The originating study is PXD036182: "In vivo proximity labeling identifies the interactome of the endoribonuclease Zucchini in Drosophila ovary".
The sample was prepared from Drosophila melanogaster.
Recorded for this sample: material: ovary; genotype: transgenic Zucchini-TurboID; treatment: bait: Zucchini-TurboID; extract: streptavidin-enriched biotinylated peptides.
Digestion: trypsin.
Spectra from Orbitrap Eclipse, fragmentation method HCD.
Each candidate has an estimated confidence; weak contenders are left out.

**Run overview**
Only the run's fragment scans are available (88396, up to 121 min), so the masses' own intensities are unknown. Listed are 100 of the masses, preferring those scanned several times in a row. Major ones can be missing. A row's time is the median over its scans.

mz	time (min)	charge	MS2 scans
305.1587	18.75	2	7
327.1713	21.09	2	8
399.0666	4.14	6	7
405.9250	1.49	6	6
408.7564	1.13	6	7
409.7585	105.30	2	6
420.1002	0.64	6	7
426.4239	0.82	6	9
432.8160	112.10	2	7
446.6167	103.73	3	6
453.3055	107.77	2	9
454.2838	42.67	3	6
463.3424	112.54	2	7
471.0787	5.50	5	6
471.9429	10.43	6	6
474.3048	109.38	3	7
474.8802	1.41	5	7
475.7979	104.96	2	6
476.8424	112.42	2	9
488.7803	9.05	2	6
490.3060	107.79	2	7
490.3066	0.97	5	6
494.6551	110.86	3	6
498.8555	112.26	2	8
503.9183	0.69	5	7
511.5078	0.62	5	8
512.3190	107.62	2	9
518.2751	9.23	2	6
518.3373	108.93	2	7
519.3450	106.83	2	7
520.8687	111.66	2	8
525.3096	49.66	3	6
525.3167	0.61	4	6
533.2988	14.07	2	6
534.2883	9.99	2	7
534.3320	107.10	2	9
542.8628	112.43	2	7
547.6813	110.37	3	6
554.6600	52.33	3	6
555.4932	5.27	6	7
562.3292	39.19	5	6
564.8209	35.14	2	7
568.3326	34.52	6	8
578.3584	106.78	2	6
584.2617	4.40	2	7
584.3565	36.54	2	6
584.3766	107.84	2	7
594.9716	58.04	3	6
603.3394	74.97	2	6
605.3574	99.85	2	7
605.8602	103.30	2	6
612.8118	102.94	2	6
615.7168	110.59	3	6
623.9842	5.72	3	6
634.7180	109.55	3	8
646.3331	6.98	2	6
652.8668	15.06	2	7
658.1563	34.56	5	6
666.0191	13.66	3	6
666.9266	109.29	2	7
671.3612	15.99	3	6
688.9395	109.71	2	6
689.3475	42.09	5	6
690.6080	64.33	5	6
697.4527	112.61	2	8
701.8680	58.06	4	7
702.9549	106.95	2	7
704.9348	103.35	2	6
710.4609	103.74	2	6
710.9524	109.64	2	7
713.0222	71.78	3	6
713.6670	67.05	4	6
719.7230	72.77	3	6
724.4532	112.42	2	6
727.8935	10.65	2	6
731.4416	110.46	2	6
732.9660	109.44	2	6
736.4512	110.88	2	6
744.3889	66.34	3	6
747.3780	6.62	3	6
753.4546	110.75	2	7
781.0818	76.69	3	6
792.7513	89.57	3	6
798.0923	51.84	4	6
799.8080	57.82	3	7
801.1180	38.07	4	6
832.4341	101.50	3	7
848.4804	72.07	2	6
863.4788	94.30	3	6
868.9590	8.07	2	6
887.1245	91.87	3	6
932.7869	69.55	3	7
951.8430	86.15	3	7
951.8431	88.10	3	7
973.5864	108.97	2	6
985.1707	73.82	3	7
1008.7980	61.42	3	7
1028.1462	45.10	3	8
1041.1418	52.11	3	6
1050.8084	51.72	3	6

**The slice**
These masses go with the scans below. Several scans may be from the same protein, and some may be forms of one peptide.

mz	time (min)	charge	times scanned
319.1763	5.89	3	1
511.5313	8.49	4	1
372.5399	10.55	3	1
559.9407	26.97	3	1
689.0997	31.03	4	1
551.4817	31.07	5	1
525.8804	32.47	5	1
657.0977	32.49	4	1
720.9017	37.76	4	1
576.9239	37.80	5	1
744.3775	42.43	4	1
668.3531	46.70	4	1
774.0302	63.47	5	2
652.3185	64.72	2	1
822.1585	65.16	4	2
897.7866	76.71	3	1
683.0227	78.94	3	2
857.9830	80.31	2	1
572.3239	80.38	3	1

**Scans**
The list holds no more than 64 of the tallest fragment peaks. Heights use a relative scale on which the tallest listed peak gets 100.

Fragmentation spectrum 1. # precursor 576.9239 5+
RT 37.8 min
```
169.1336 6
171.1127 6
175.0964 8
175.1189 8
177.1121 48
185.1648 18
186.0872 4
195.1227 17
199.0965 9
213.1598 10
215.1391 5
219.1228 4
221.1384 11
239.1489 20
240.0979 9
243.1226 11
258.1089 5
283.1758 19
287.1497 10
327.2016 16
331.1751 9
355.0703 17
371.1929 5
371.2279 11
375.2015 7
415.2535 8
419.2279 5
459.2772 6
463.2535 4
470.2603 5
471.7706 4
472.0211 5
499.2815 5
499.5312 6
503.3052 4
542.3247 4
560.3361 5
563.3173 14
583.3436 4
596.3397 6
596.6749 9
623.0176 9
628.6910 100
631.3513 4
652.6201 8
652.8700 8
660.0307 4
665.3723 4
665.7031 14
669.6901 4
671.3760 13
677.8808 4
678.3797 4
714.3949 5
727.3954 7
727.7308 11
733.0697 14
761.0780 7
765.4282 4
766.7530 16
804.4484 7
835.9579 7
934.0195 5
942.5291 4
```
Peak identities: 175.1189 y1, 563.3173 y14^3+, 596.3397 y15^3+, 942.5291 y16^2+, 628.6910 y16^3+, 671.3760 y17^3+, 733.0697 y19^3+, 766.7530 y20^3+, 804.4484 y21^3+, 213.1598 b2, 470.2603 b4, 583.3436 b5, 835.9579 y14-NH3^2+, 934.0195 y16-NH3^2+, 185.1648 a2, 371.1929 int(LEQ), 596.6749 y15^3+ iso1
Sequences that fit: {"VLEQLTGQQPVFSKARYTVRSFGIR": "probable, 90%"}
From: Large ribosomal subunit protein uL5 (RpL11, P46222)

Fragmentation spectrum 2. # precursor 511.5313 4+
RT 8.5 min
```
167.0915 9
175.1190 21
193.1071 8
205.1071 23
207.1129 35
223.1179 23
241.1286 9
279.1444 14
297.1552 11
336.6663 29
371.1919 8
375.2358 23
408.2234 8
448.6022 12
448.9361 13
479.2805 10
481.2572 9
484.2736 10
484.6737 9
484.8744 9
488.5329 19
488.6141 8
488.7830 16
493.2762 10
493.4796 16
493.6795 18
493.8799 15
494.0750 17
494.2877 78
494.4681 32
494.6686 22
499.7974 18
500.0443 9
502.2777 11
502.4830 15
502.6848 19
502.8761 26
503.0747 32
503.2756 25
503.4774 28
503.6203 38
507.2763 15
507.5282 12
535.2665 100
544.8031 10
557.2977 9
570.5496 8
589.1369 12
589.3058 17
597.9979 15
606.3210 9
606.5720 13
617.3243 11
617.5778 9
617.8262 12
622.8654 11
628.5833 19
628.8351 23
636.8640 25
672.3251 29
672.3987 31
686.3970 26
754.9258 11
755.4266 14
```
Peak identities: 175.1190 y1, 375.2358 y3, 535.2665 y4, 672.3251 y5, 336.6663 y5^2+, 544.8031 b9^2+, 636.8640 b11^2+, 686.3970 b12^2+, 754.9258 b13^2+, 503.6203 b13^3+, 207.1129 a2, 507.2763 precursor-NH3^4+, 507.5282 precursor-NH3^4+ iso1, 755.4266 b13^2+ iso1
Sequences that fit: {"SFGIRRNEKIAVHC[+57.0215]TVR": "probable, 90%"}
From: Large ribosomal subunit protein uL5 (RpL11, P46222)

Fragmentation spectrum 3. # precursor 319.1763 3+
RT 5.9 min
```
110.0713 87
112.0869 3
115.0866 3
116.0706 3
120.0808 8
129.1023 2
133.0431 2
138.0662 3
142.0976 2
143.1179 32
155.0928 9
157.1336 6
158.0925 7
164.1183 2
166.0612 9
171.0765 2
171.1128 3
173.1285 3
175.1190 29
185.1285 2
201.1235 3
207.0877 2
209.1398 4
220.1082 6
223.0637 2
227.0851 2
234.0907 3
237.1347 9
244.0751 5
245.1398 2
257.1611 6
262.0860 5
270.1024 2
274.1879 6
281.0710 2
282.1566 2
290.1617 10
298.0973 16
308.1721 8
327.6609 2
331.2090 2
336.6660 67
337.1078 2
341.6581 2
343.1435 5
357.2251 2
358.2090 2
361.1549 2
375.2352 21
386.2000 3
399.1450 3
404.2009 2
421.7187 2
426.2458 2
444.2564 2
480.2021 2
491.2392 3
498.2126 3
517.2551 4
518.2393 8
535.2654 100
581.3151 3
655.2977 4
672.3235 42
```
Compared with scan 2, this peptide measures about 1087.59 Da lighter. Shared peaks include scan 2's y1, y3, y4, y5 and y5^2+.
Peak identities: 175.1190 y1, 274.1879 y2, 375.2352 y3, 535.2654 y4, 672.3235 y5, 336.6660 y5^2+, 386.2000 y6^2+, 421.7187 y7^2+, 185.1285 b2, 158.0925 y1-NH3, 257.1611 y2-NH3, 357.2251 y3-H2O, 358.2090 y3-NH3, 517.2551 y4-H2O, 518.2393 y4-NH3, 655.2977 y5-NH3, 327.6609 y5-H2O^2+, 157.1336 a2, 143.1179 int(AV-CO), 171.1128 int(AV), 173.1285 int(TV-CO), 201.1235 int(TV), 209.1398 int(VH-CO), 234.0907 int(C[+57.0215]T-CO), 237.1347 int(VH), 244.0751 int(C[+57.0215]T-H2O), 262.0860 int(C[+57.0215]T), 270.1024 int(HC[+57.0215]-CO), 298.0973 int(HC[+57.0215]), 308.1721 int(AVH), 343.1435 int(C[+57.0215]TV-H2O), 361.1549 int(C[+57.0215]TV), 399.1450 int(HC[+57.0215]T), 498.2126 int(VHC[+57.0215]T), 110.0713 imm(H), 112.0869 imm(R-NH3), 133.0431 imm(C(cam))
Sequences that fit: {"IAVHC[+57.0215]TVR": "secure, 99%"}
From: Large ribosomal subunit protein uL5 (RpL11, P46222)

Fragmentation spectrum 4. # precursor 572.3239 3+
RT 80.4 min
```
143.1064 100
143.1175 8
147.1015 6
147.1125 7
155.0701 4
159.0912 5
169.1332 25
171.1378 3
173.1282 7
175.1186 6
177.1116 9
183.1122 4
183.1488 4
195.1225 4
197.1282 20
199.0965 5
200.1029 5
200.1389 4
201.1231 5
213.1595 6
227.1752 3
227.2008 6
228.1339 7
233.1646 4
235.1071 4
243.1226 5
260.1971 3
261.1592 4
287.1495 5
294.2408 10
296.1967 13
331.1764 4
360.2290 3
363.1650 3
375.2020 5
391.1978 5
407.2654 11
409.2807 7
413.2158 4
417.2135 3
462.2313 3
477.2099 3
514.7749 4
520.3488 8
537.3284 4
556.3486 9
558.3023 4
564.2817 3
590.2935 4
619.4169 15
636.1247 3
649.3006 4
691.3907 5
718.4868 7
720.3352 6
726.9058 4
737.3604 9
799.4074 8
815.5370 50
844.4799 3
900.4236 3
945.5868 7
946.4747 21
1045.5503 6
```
Peak identities: 147.1125 y1, 260.1971 y2, 407.2654 y3, 520.3488 y4, 619.4169 y5, 718.4868 y6, 815.5370 y7, 228.1339 b2, 391.1978 b3, 462.2313 b4, 590.2935 b5, 737.3604 b6, 900.4236 b7, 720.3352 b6-NH3, 200.1389 a2, 296.1967 int(PVV), 360.2290 int(VIF), 363.1650 int(YAQ), 409.2807 int(PVVI), 477.2099 int(NYAQ), 556.3486 int(PVVIF)
Sequences that fit: {"LNYAQFYPVVIFLK": "secure, 99%"}
From: Polychaetoid, isoform O (pyd, A0A0B4K6Y7)

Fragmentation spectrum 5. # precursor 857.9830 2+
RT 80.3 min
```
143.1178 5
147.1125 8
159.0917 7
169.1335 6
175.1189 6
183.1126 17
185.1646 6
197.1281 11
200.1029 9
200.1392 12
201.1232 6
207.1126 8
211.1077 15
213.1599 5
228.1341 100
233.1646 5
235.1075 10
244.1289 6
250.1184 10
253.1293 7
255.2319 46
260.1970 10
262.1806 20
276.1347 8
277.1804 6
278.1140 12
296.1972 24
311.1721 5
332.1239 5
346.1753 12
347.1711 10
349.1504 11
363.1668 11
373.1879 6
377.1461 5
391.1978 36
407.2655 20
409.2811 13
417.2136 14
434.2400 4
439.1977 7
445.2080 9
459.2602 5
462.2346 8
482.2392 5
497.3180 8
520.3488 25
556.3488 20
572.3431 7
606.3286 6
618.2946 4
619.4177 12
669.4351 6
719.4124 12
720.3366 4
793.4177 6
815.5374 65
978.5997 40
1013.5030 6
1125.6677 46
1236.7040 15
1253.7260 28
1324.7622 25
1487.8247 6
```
The same neutral mass as scan 4, in a different charge state and at about the same time. Shared peaks include scan 4's b3, b4, y1, y2, y3, y4, y5 and y7.
Peak identities: 147.1125 y1, 260.1970 y2, 407.2655 y3, 520.3488 y4, 619.4177 y5, 815.5374 y7, 978.5997 y8, 1125.6677 y9, 1253.7260 y10, 1324.7622 y11, 1487.8247 y12, 228.1341 b2, 391.1978 b3, 462.2346 b4, 1236.7040 y10-NH3, 211.1077 b2-NH3, 373.1879 b3-H2O, 445.2080 b4-NH3, 720.3366 b6-NH3, 200.1392 a2, 434.2400 a4, 169.1335 int(PV-CO), 185.1646 int(VI-CO), 197.1281 int(PV), 200.1029 int(AQ), 207.1126 int(YA-CO), 213.1599 int(VI), 235.1075 int(YA), 250.1184 int(NY-CO), 276.1347 int(QF), 278.1140 int(NY), 296.1972 int(PVV), 347.1711 int(AQF), 349.1504 int(NYA), 363.1668 int(YAQ), 409.2811 int(PVVI), 439.1977 int(QFY), 459.2602 int(YPVV), 556.3488 int(PVVIF), 669.4351 int(PVVIFL)
Sequences that fit: {"LNYAQFYPVVIFLK": "secure, 99%"}
From: Polychaetoid, isoform O (pyd, A0A0B4K6Y7)

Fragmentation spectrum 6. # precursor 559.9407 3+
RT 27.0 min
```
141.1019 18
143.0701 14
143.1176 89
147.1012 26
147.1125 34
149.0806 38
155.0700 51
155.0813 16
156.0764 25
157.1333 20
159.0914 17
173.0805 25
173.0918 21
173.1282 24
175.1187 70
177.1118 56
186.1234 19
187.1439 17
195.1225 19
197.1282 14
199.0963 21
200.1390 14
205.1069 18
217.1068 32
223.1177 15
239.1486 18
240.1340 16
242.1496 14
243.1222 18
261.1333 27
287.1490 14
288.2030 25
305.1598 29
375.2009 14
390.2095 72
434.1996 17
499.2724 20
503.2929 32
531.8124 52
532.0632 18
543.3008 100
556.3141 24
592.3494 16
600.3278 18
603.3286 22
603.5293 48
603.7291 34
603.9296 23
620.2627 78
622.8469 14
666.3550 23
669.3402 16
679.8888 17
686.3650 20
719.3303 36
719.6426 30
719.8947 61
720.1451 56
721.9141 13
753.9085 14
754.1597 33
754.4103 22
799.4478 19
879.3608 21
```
Peak identities: 175.1187 y1, 434.1996 y4, 620.2627 y6, 719.3303 y7, 879.3608 y8, 686.3650 b5, 799.4478 b6, 141.1019 b2-H2O^2+, 669.3402 b5-NH3
Sequences that fit: {"K[+57.0215]LC[+57.0215]LNIC[+57.0215]VGESGDR": "uncertain, 50%", "[+57.0215]-KLC[+57.0215]LNIC[+57.0215]VGESGDR": "outside chance, 35%"}
The doubt is over which residue is modified.
From: Large ribosomal subunit protein uL5 (RpL11, P46222)

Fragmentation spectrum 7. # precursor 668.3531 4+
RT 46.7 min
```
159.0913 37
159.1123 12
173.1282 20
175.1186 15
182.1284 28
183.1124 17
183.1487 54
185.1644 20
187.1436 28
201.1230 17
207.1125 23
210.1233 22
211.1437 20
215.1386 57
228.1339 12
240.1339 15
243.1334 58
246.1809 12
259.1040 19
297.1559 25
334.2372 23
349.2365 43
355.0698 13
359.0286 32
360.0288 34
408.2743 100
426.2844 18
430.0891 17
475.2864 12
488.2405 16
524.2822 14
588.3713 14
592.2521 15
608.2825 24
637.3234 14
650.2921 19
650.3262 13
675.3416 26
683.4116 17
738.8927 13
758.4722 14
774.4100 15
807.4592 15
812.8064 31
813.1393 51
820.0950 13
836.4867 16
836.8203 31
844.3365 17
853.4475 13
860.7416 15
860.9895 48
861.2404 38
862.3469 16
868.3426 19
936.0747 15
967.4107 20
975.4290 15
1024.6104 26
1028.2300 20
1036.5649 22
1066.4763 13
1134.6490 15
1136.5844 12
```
Peak identities: 475.2864 y4, 588.3713 y5, 758.4722 y7, 1036.5649 y9, 215.1386 b2, 187.1436 a2, 159.0913 imm(W)
Sequences that fit: {"LTKEDAMKWFQQKYDGIILNTK": "uncertain, 60%"}
From: Large ribosomal subunit protein uL5 (RpL11, P46222), if the peptide is right

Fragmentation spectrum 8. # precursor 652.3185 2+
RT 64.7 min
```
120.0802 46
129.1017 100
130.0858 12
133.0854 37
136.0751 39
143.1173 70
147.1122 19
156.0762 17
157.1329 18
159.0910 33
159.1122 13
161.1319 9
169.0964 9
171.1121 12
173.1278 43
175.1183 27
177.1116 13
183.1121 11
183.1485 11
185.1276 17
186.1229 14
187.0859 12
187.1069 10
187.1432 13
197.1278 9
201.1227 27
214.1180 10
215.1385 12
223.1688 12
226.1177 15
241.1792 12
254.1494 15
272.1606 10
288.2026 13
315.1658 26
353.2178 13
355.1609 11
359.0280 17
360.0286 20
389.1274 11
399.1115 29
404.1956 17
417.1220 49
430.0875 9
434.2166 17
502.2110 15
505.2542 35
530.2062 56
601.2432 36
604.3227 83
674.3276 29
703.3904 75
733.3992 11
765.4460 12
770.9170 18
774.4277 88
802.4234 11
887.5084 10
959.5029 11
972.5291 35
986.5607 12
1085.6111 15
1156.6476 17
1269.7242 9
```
Peak identities: 175.1183 y1, 434.2166 y3, 505.2542 y4, 604.3227 y5, 703.3904 y6, 774.4277 y7, 887.5084 y8, 417.1220 b3, 530.2062 b4, 601.2432 b5, 399.1115 b3-H2O, 389.1274 a3, 502.2110 a4, 159.0910 imm(W)
Sequences that fit: {"C[+39.9949]SWLAVVAMQR": "favoured, 70%"}
From: Farnesyl pyrophosphate synthase (Fpps, Q7KN61), if the peptide is right

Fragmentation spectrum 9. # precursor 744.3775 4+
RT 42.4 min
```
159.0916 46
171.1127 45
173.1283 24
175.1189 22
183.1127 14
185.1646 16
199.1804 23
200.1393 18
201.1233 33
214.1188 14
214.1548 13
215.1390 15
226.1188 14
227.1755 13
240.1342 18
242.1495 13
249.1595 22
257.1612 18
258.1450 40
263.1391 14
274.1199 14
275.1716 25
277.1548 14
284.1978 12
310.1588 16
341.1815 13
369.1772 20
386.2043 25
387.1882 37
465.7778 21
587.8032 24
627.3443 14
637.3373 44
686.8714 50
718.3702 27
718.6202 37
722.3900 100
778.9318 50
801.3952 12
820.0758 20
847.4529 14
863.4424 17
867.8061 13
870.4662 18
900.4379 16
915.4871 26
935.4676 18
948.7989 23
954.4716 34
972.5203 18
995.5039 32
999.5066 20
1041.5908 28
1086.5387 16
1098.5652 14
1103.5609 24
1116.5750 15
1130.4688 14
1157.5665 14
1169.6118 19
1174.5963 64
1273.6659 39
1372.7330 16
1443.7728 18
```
Peak identities: 275.1716 y2, 972.5203 y8, 1103.5609 y9, 1174.5963 y10, 587.8032 y10^2+, 1273.6659 y11, 637.3373 y11^2+, 1372.7330 y12, 686.8714 y12^2+, 1443.7728 y13, 722.3900 y13^2+, 778.9318 y14^2+, 915.4871 y16^2+, 995.5039 y17^2+, 1116.5750 y19^2+, 863.4424 y22^3+, 935.4676 y24^3+, 954.4716 y25^3+, 171.1127 b2, 387.1882 b4, 257.1612 y2-H2O, 258.1450 y2-NH3, 386.2043 y3-H2O, 1086.5387 y9-NH3, 1157.5665 y10-NH3, 369.1772 b4-H2O, 214.1188 int(NV), 214.1548 int(IQ-CO), 242.1495 int(IQ), 274.1199 int(SW), 284.1978 int(LAV), 159.0916 imm(W)
Sequences that fit: {"IGTDIQDNKC[+57.0215]SWLAVVAMQRANVEQK": "secure, 99%"}
From: Farnesyl pyrophosphate synthase (Fpps, Q7KN61)

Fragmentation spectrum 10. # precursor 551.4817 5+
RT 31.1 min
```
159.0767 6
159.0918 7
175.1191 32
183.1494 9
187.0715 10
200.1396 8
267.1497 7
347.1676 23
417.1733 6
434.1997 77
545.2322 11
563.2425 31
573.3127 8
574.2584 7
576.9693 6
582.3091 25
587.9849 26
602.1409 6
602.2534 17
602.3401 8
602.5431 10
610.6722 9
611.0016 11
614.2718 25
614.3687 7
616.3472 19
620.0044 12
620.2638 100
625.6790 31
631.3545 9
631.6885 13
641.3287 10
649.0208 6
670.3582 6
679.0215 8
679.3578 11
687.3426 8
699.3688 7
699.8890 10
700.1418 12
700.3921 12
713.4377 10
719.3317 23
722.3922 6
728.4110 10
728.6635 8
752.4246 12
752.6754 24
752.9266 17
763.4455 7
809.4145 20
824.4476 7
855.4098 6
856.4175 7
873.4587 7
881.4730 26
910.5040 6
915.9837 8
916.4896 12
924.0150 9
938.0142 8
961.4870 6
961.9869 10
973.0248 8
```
Peak identities: 175.1191 y1, 347.1676 y3, 434.1997 y4, 563.2425 y5, 620.2638 y6, 719.3317 y7, 614.2718 b5, 631.3545 b10^2+, 824.4476 b13^2+, 881.4730 b14^2+, 587.9849 b14^3+, 938.0142 b15^2+, 625.6790 b15^3+, 679.0215 b16^3+, 417.1733 y4-NH3, 545.2322 y5-H2O, 602.2534 y6-H2O, 159.0767 int(GE-CO), 187.0715 int(GE), 679.3578 b16^3+ iso1
Sequences that fit: {"NPMRDLHIRKLC[+57.0215]LNIC[+57.0215]VGESGDR": "secure, 99%"}
From: Large ribosomal subunit protein uL5 (RpL11, P46222)

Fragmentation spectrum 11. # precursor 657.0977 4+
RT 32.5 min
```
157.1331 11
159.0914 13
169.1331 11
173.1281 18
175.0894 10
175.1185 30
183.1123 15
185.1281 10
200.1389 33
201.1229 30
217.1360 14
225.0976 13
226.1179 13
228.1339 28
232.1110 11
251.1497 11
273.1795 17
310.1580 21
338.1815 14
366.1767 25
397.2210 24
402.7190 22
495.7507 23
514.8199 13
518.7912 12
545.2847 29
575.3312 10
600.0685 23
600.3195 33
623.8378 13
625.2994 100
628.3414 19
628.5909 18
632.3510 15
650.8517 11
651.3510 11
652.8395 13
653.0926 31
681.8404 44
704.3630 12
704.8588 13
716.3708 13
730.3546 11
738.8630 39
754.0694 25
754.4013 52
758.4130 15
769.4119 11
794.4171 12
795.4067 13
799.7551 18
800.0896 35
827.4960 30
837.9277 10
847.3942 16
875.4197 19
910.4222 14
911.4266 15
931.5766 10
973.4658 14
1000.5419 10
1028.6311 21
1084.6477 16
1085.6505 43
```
Peak identities: 175.1185 y1, 273.1795 y4^2+, 402.7190 y7^2+, 495.7507 y9^2+, 545.2847 y10^2+, 625.2994 y11^2+, 681.8404 y12^2+, 738.8630 y13^2+, 795.4067 y14^2+, 875.4197 y15^2+, 716.3708 y18^3+, 754.0694 y19^3+, 799.7551 y20^3+, 600.0685 y20^4+, 628.3414 y21^4+, 366.1767 b3, 518.7912 b8^2+, 575.3312 b9^2+, 632.3510 b10^2+, 973.4658 y9-NH3, 730.3546 y13-NH3^2+, 623.8378 b10-NH3^2+, 201.1229 a2, 338.1815 a3, 652.8395 precursor-NH3^4+, 200.1389 int(LN-CO), 228.1339 int(LN), 251.1497 int(LH), 600.3195 y20^4+ iso1, 628.5909 y21^4+ iso1, 653.0926 precursor-NH3^4+ iso1, 754.4013 y19^3+ iso1, 800.0896 y20^3+ iso1
Sequences that fit: {"DLHIRKLC[+57.0215]LNIC[+57.0215]VGESGDRLTR": "secure, 99%"}
From: Large ribosomal subunit protein uL5 (RpL11, P46222)

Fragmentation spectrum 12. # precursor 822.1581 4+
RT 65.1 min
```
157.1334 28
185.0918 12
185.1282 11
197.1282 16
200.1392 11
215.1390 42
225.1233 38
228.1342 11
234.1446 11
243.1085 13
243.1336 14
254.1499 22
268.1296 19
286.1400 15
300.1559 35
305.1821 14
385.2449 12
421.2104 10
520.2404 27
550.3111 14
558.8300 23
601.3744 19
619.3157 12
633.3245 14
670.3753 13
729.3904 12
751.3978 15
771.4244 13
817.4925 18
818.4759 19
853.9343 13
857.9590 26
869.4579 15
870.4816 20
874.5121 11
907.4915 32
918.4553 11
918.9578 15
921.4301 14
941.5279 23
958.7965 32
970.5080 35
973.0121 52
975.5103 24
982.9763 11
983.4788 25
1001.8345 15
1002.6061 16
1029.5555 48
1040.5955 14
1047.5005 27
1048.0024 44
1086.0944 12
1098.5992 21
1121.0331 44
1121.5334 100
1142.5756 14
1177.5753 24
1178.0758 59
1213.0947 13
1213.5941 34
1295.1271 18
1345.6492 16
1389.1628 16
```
Peak identities: 619.3157 y5, 869.4579 y7, 970.5080 y8, 1098.5992 y9, 853.9343 y14^2+, 918.4553 y15^2+, 982.9763 y16^2+, 1047.5005 y17^2+, 1121.0331 y18^2+, 1177.5753 y19^2+, 1213.0947 y20^2+, 243.1336 b2, 300.1559 b3, 225.1233 b2-H2O, 215.1390 a2, 268.1296 int(PST-H2O), 286.1400 int(PST), 520.2404 int(PSTYA), 633.3245 int(PSTYAI), 918.9578 y15^2+ iso1, 983.4788 y16^2+ iso1, 1048.0024 y17^2+ iso1, 1121.5334 y18^2+ iso1, 1178.0758 y19^2+ iso1, 1213.5941 y20^2+ iso1
Sequences that fit: {"ELGLPSTYAIFEEESYNMIKTHIQQTSR": "probable, 90%"}
From: Farnesyl pyrophosphate synthase (Fpps, Q7KN61)
Probably mixed in: AILSRLYGKNILMVANEVGRLPPTFLDASK (4+, m/z 822.46): 185.1282 b2, 234.1446 y2, 305.1821 y3, 385.2449 b4, 817.4925 b7, 874.5121 b8, 975.5103 y9, 1002.6061 b9

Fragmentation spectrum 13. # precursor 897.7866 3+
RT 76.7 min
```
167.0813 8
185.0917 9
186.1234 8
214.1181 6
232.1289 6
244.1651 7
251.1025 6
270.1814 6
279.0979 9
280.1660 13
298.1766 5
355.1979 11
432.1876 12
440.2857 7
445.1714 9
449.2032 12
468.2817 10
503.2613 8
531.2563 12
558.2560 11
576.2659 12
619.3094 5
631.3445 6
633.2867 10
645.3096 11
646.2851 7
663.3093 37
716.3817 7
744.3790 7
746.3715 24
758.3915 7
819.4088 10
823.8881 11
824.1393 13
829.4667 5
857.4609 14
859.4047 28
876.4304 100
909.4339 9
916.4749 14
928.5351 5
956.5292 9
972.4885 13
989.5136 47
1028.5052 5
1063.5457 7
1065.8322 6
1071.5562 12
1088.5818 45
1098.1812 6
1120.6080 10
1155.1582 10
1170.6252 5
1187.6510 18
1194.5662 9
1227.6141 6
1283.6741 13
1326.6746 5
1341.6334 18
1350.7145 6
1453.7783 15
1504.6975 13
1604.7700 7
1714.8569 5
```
Peak identities: 232.1289 y2, 663.3093 y6, 819.4088 y7, 876.4304 y8, 989.5136 y9, 1088.5818 y10, 1187.6510 y11, 1350.7145 y12, 279.0979 b2, 576.2659 b5, 633.2867 b6, 746.3715 b7, 909.4339 b8, 1194.5662 b11, 1341.6334 b12, 1504.6975 b13, 1063.5457 b19^2+, 214.1181 y2-H2O, 646.2851 y6-NH3, 859.4047 y8-NH3, 972.4885 y9-NH3, 1071.5562 y10-NH3, 1170.6252 y11-NH3, 445.1714 b4-H2O, 558.2560 b5-H2O, 251.1025 a2, 167.0813 int(PS-H2O), 185.0917 int(PS), 270.1814 int(VLG), 280.1660 int(PSI-H2O), 298.1766 int(PSI), 355.1979 int(PSIG), 432.1876 int(PGYN), 449.2032 int(YGLD), 468.2817 int(PSIGI), 531.2563 int(PGYNV), 631.3445 int(PSIGIY)
Sequences that fit: {"YDPSIGIYGLDFYVVLGRPGYNVN": "secure, 99%"}
From: Large ribosomal subunit protein uL5 (RpL11, P46222)

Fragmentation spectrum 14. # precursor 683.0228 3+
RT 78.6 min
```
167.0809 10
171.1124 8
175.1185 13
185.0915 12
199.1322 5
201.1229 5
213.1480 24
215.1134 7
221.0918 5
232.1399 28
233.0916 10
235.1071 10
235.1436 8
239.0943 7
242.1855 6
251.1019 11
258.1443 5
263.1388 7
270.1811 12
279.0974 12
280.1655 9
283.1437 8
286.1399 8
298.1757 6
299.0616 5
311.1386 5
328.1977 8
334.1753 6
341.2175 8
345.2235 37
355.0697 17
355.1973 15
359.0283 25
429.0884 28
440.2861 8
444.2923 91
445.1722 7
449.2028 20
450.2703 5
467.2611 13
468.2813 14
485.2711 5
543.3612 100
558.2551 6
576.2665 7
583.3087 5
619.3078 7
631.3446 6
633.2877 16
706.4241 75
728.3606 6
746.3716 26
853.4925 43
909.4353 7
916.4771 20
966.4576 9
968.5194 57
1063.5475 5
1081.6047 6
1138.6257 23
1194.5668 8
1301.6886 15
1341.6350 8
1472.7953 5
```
Against scan 13, the neutral mass is about 644.29 Da lighter. Recurring here: that scan's b2, b5, b6, b7, b8, b11 and b12. Shifted by that mass: that scan's y7 to 175.1185 (y1 here), y8 to 232.1399 (y2 here), y9 to 345.2235 (y3 here), y10 to 444.2923 (y4 here), y11 to 543.3612 (y5 here).
Peak identities: 175.1185 y1, 232.1399 y2, 345.2235 y3, 444.2923 y4, 543.3612 y5, 706.4241 y6, 853.4925 y7, 968.5194 y8, 1081.6047 y9, 1138.6257 y10, 1301.6886 y11, 279.0974 b2, 576.2665 b5, 633.2877 b6, 746.3716 b7, 909.4353 b8, 966.4576 b9, 1194.5668 b11, 1341.6350 b12, 215.1134 y2-NH3, 328.1977 y3-NH3, 445.1722 b4-H2O, 558.2551 b5-H2O, 728.3606 b7-H2O, 251.1019 a2, 167.0809 int(PS-H2O), 171.1124 int(IG), 185.0915 int(PS), 201.1229 int(SI), 221.0918 int(YG), 235.1436 int(YV-CO), 258.1443 int(SIG), 263.1388 int(YV), 270.1811 int(VLG), 280.1655 int(PSI-H2O), 283.1437 int(FY-CO), 286.1399 int(GLD), 298.1757 int(PSI), 311.1386 int(FY), 334.1753 int(GIY), 355.1973 int(PSIG), 449.2028 int(YGLD), 468.2813 int(PSIGI), 631.3446 int(PSIGIY)
Sequences that fit: {"YDPSIGIYGLDFYVVLGR": "secure, 99%"}
From: Large ribosomal subunit protein uL5 (RpL11, P46222)

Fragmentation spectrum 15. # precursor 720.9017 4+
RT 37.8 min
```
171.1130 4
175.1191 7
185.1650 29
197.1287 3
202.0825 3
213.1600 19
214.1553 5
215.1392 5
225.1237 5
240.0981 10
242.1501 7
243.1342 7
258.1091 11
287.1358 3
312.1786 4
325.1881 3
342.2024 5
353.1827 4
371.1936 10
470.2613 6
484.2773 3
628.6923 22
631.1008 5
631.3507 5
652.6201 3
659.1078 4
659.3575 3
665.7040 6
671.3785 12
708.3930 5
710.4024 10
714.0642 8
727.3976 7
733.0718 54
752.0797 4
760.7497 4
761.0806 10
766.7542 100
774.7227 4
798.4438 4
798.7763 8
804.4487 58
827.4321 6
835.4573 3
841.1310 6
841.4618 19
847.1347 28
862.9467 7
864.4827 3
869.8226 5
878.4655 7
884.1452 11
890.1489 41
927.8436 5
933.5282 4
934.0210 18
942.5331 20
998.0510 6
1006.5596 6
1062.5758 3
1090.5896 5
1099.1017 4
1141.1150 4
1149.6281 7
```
Same neutral mass as scan 1, in a different charge state and at about the same time. Recurring here: scan 1's b4, y1, y16^2+, y16^3+, y17^3+, y19^3+, y20^3+ and y21^3+.
Peak identities: 175.1191 y1, 942.5331 y16^2+, 628.6923 y16^3+, 1006.5596 y17^2+, 671.3785 y17^3+, 714.0642 y18^3+, 1099.1017 y19^2+, 733.0718 y19^3+, 1149.6281 y20^2+, 766.7542 y20^3+, 804.4487 y21^3+, 847.1347 y22^3+, 890.1489 y23^3+, 927.8436 y24^3+, 213.1600 b2, 342.2024 b3, 470.2613 b4, 933.5282 y16-H2O^2+, 934.0210 y16-NH3^2+, 998.0510 y17-NH3^2+, 1090.5896 y19-NH3^2+, 1141.1150 y20-NH3^2+, 185.1650 a2, 171.1130 int(GI), 197.1287 int(PV), 214.1553 int(QL-CO), 215.1392 int(LT), 225.1237 int(LE-H2O), 240.0981 int(EQ-H2O), 242.1501 int(QL), 243.1342 int(LE), 258.1091 int(EQ), 287.1358 int(TGQ), 325.1881 int(QPV), 353.1827 int(LEQ-H2O), 371.1936 int(LEQ), 484.2773 int(LEQL)
Sequences that fit: {"VLEQLTGQQPVFSKARYTVRSFGIR": "probable, 90%"}
From: Large ribosomal subunit protein uL5 (RpL11, P46222)

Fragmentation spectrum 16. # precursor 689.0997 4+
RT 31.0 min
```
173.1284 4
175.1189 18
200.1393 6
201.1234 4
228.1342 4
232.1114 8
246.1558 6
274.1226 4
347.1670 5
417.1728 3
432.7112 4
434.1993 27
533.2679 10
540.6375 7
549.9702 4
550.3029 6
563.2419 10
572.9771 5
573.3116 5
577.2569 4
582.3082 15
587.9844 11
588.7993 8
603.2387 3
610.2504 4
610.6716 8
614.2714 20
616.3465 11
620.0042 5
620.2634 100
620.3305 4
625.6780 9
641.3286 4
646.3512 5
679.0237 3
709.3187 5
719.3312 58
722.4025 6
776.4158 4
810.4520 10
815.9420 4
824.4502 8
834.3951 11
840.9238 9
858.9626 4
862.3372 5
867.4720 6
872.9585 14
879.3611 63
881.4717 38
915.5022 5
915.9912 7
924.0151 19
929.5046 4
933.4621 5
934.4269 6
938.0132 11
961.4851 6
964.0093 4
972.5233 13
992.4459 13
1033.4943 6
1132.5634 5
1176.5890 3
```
Same neutral mass as scan 10, at another charge and at about the same time. Recurring here: that scan's b15^3+, b16^3+, y1, y3, y4, y5, y6 and y7.
Peak identities: 175.1189 y1, 347.1670 y3, 434.1993 y4, 563.2419 y5, 620.2634 y6, 719.3312 y7, 879.3611 y8, 992.4459 y9, 614.2714 b5, 432.7112 b7^2+, 824.4502 b13^2+, 549.9702 b13^3+, 881.4717 b14^2+, 587.9844 b14^3+, 938.0132 b15^2+, 625.6780 b15^3+, 679.0237 b16^3+, 417.1728 y4-NH3, 603.2387 y6-NH3, 862.3372 y8-NH3, 815.9420 b13-NH3^2+, 872.9585 b14-NH3^2+, 929.5046 b15-NH3^2+, 200.1393 int(LN-CO), 228.1342 int(LN), 274.1226 int(LC[+57.0215]), 550.3029 b13^3+ iso1
Sequences that fit: {"NPMRDLHIRKLC[+57.0215]LNIC[+57.0215]VGESGDR": "secure, 99%"}
From: Large ribosomal subunit protein uL5 (RpL11, P46222)

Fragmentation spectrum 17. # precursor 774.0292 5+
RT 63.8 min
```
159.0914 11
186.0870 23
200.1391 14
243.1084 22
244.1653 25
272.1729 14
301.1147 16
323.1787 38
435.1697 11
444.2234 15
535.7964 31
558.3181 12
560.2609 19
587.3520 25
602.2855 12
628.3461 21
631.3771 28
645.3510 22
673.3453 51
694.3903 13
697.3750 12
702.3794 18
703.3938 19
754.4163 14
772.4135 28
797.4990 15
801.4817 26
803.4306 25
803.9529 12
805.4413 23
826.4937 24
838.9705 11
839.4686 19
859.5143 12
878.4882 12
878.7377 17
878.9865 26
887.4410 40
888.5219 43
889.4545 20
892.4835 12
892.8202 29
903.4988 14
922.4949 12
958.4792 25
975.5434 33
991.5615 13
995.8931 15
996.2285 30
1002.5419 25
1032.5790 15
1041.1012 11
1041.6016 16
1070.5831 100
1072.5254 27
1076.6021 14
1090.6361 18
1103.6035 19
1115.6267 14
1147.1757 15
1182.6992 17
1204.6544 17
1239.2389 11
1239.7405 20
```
Peak identities: none
Sequences that fit: none found

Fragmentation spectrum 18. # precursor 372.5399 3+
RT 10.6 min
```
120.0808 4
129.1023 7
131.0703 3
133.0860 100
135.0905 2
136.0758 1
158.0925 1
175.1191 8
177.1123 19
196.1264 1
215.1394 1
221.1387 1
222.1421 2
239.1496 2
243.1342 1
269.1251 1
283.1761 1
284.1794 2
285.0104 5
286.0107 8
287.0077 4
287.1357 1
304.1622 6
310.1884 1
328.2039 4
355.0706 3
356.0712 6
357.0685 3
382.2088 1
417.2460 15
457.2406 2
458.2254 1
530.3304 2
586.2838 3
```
Peak identities: 175.1191 y1, 304.1622 y2, 417.2460 y3, 530.3304 y4, 457.2406 b5, 586.2838 b6, 158.0925 y1-NH3, 287.1357 y2-NH3, 239.1496 b3-H2O, 120.0808 b3-H2O^2+, 310.1884 b4-H2O, 458.2254 int(KAEE)
Sequences that fit: {"GAKAEEILER": "secure, 99%"}
From: Large ribosomal subunit protein uL5 (RpL11, P46222)

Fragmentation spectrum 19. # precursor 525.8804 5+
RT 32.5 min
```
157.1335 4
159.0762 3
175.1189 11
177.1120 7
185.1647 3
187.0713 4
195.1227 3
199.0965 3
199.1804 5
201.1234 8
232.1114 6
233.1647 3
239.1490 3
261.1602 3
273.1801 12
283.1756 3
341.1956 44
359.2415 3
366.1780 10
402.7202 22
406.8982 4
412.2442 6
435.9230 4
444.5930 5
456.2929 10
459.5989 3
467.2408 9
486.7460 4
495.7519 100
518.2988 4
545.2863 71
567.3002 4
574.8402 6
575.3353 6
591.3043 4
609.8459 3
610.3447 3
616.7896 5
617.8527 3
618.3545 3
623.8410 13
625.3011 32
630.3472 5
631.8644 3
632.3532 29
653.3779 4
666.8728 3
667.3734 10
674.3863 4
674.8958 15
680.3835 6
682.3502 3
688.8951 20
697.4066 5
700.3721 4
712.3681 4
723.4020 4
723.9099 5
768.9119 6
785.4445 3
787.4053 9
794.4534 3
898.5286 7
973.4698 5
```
The same neutral mass as scan 11, at another charge and at about the same time. Shared peaks include that scan's b9^2+, b10^2+, y1, y4^2+, y7^2+, y9^2+, y10^2+ and y11^2+.
Peak identities: 175.1189 y1, 273.1801 y4^2+, 402.7202 y7^2+, 467.2408 y8^2+, 495.7519 y9^2+, 545.2863 y10^2+, 625.3011 y11^2+, 366.1780 b3, 575.3353 b9^2+, 632.3532 b10^2+, 688.8951 b11^2+, 459.5989 b11^3+, 768.9119 b12^2+, 700.3721 y6-NH3, 787.4053 y7-NH3, 973.4698 y9-NH3, 486.7460 y9-H2O^2+, 616.7896 y11-NH3^2+, 623.8410 b10-NH3^2+, 680.3835 b11-NH3^2+, 201.1234 a2, 159.0762 int(GE-CO), 187.0713 int(GE)
Sequences that fit: {"DLHIRKLC[+57.0215]LNIC[+57.0215]VGESGDRLTR": "probable, 90%"}
From: Large ribosomal subunit protein uL5 (RpL11, P46222)

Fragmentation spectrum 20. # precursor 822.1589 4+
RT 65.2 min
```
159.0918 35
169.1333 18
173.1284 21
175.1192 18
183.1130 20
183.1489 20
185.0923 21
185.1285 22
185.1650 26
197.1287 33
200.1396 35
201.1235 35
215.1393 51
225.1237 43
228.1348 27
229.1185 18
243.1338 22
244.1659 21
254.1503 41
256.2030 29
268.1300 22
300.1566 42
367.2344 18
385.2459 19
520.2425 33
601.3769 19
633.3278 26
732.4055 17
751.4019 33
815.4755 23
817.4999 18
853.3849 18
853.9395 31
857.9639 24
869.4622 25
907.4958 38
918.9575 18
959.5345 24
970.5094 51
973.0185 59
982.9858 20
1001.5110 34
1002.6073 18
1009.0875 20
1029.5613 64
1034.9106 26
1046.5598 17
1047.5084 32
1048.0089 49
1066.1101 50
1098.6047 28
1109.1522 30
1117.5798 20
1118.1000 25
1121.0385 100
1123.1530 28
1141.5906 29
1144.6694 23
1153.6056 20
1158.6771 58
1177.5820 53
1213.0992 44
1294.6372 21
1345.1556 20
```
The same precursor as scan 12 and at about the same time. The peaks in common include that scan's y8, y9, y14^2+, y16^2+, y17^2+, y18^2+, y19^2+ and y20^2+.
Peak identities: 175.1192 y1, 732.4055 y6, 869.4622 y7, 970.5094 y8, 1098.6047 y9, 853.9395 y14^2+, 982.9858 y16^2+, 1047.5084 y17^2+, 1121.0385 y18^2+, 1177.5820 y19^2+, 1213.0992 y20^2+, 1294.6372 y21^2+, 1345.1556 y22^2+, 243.1338 b2, 300.1566 b3, 225.1237 b2-H2O, 215.1393 a2, 520.2425 int(PSTYA), 633.3278 int(PSTYAI), 1048.0089 y17^2+ iso1
Sequences that fit: {"ELGLPSTYAIFEEESYNMIKTHIQQTSR": "secure, 99%"}
From: Farnesyl pyrophosphate synthase (Fpps, Q7KN61)

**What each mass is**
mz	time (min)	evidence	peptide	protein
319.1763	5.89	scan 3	IAVHC[+57.0215]TVR	RpL11
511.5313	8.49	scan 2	SFGIRRNEKIAVHC[+57.0215]TVR	RpL11
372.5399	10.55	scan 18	GAKAEEILER	RpL11
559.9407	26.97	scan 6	K[+57.0215]LC[+57.0215]LNIC[+57.0215]VGESGDR (site uncertain)	RpL11
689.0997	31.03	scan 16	NPMRDLHIRKLC[+57.0215]LNIC[+57.0215]VGESGDR	RpL11
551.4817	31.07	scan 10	NPMRDLHIRKLC[+57.0215]LNIC[+57.0215]VGESGDR	RpL11
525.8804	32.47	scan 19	DLHIRKLC[+57.0215]LNIC[+57.0215]VGESGDRLTR	RpL11
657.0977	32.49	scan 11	DLHIRKLC[+57.0215]LNIC[+57.0215]VGESGDRLTR	RpL11
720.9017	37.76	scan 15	VLEQLTGQQPVFSKARYTVRSFGIR	RpL11
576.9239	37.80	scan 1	VLEQLTGQQPVFSKARYTVRSFGIR	RpL11
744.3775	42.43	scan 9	IGTDIQDNKC[+57.0215]SWLAVVAMQRANVEQK	Fpps
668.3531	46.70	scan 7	LTKEDAMKWFQQKYDGIILNTK (uncertain)	RpL11, if the peptide is right
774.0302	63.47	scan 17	unlabelled	-
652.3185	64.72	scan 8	C[+39.9949]SWLAVVAMQR (uncertain)	Fpps, if the peptide is right
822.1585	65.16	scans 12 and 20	ELGLPSTYAIFEEESYNMIKTHIQQTSR	Fpps
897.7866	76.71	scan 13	YDPSIGIYGLDFYVVLGRPGYNVN	RpL11
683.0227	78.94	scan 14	YDPSIGIYGLDFYVVLGR	RpL11
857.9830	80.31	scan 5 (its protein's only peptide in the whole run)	LNYAQFYPVVIFLK	pyd (rests on one peptide)
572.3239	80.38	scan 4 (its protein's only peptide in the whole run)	LNYAQFYPVVIFLK	pyd (rests on one peptide)

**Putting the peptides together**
- Scans 1, 2, 3, 6, 10, 11, 13, 14, 15, 16, 18 and 19: 9 peptides of Large ribosomal subunit protein uL5 (RpL11, P46222). These scans cover residues 15-40, 44-90 and 124-147 of its 184 residues. Scan 7 may belong here too.
- Scans 9, 12 and 20: 2 peptides of Farnesyl pyrophosphate synthase (Fpps, Q7KN61). These scans cover residues 324-349 and 373-400 of its 419 residues. Scan 8 may belong here too.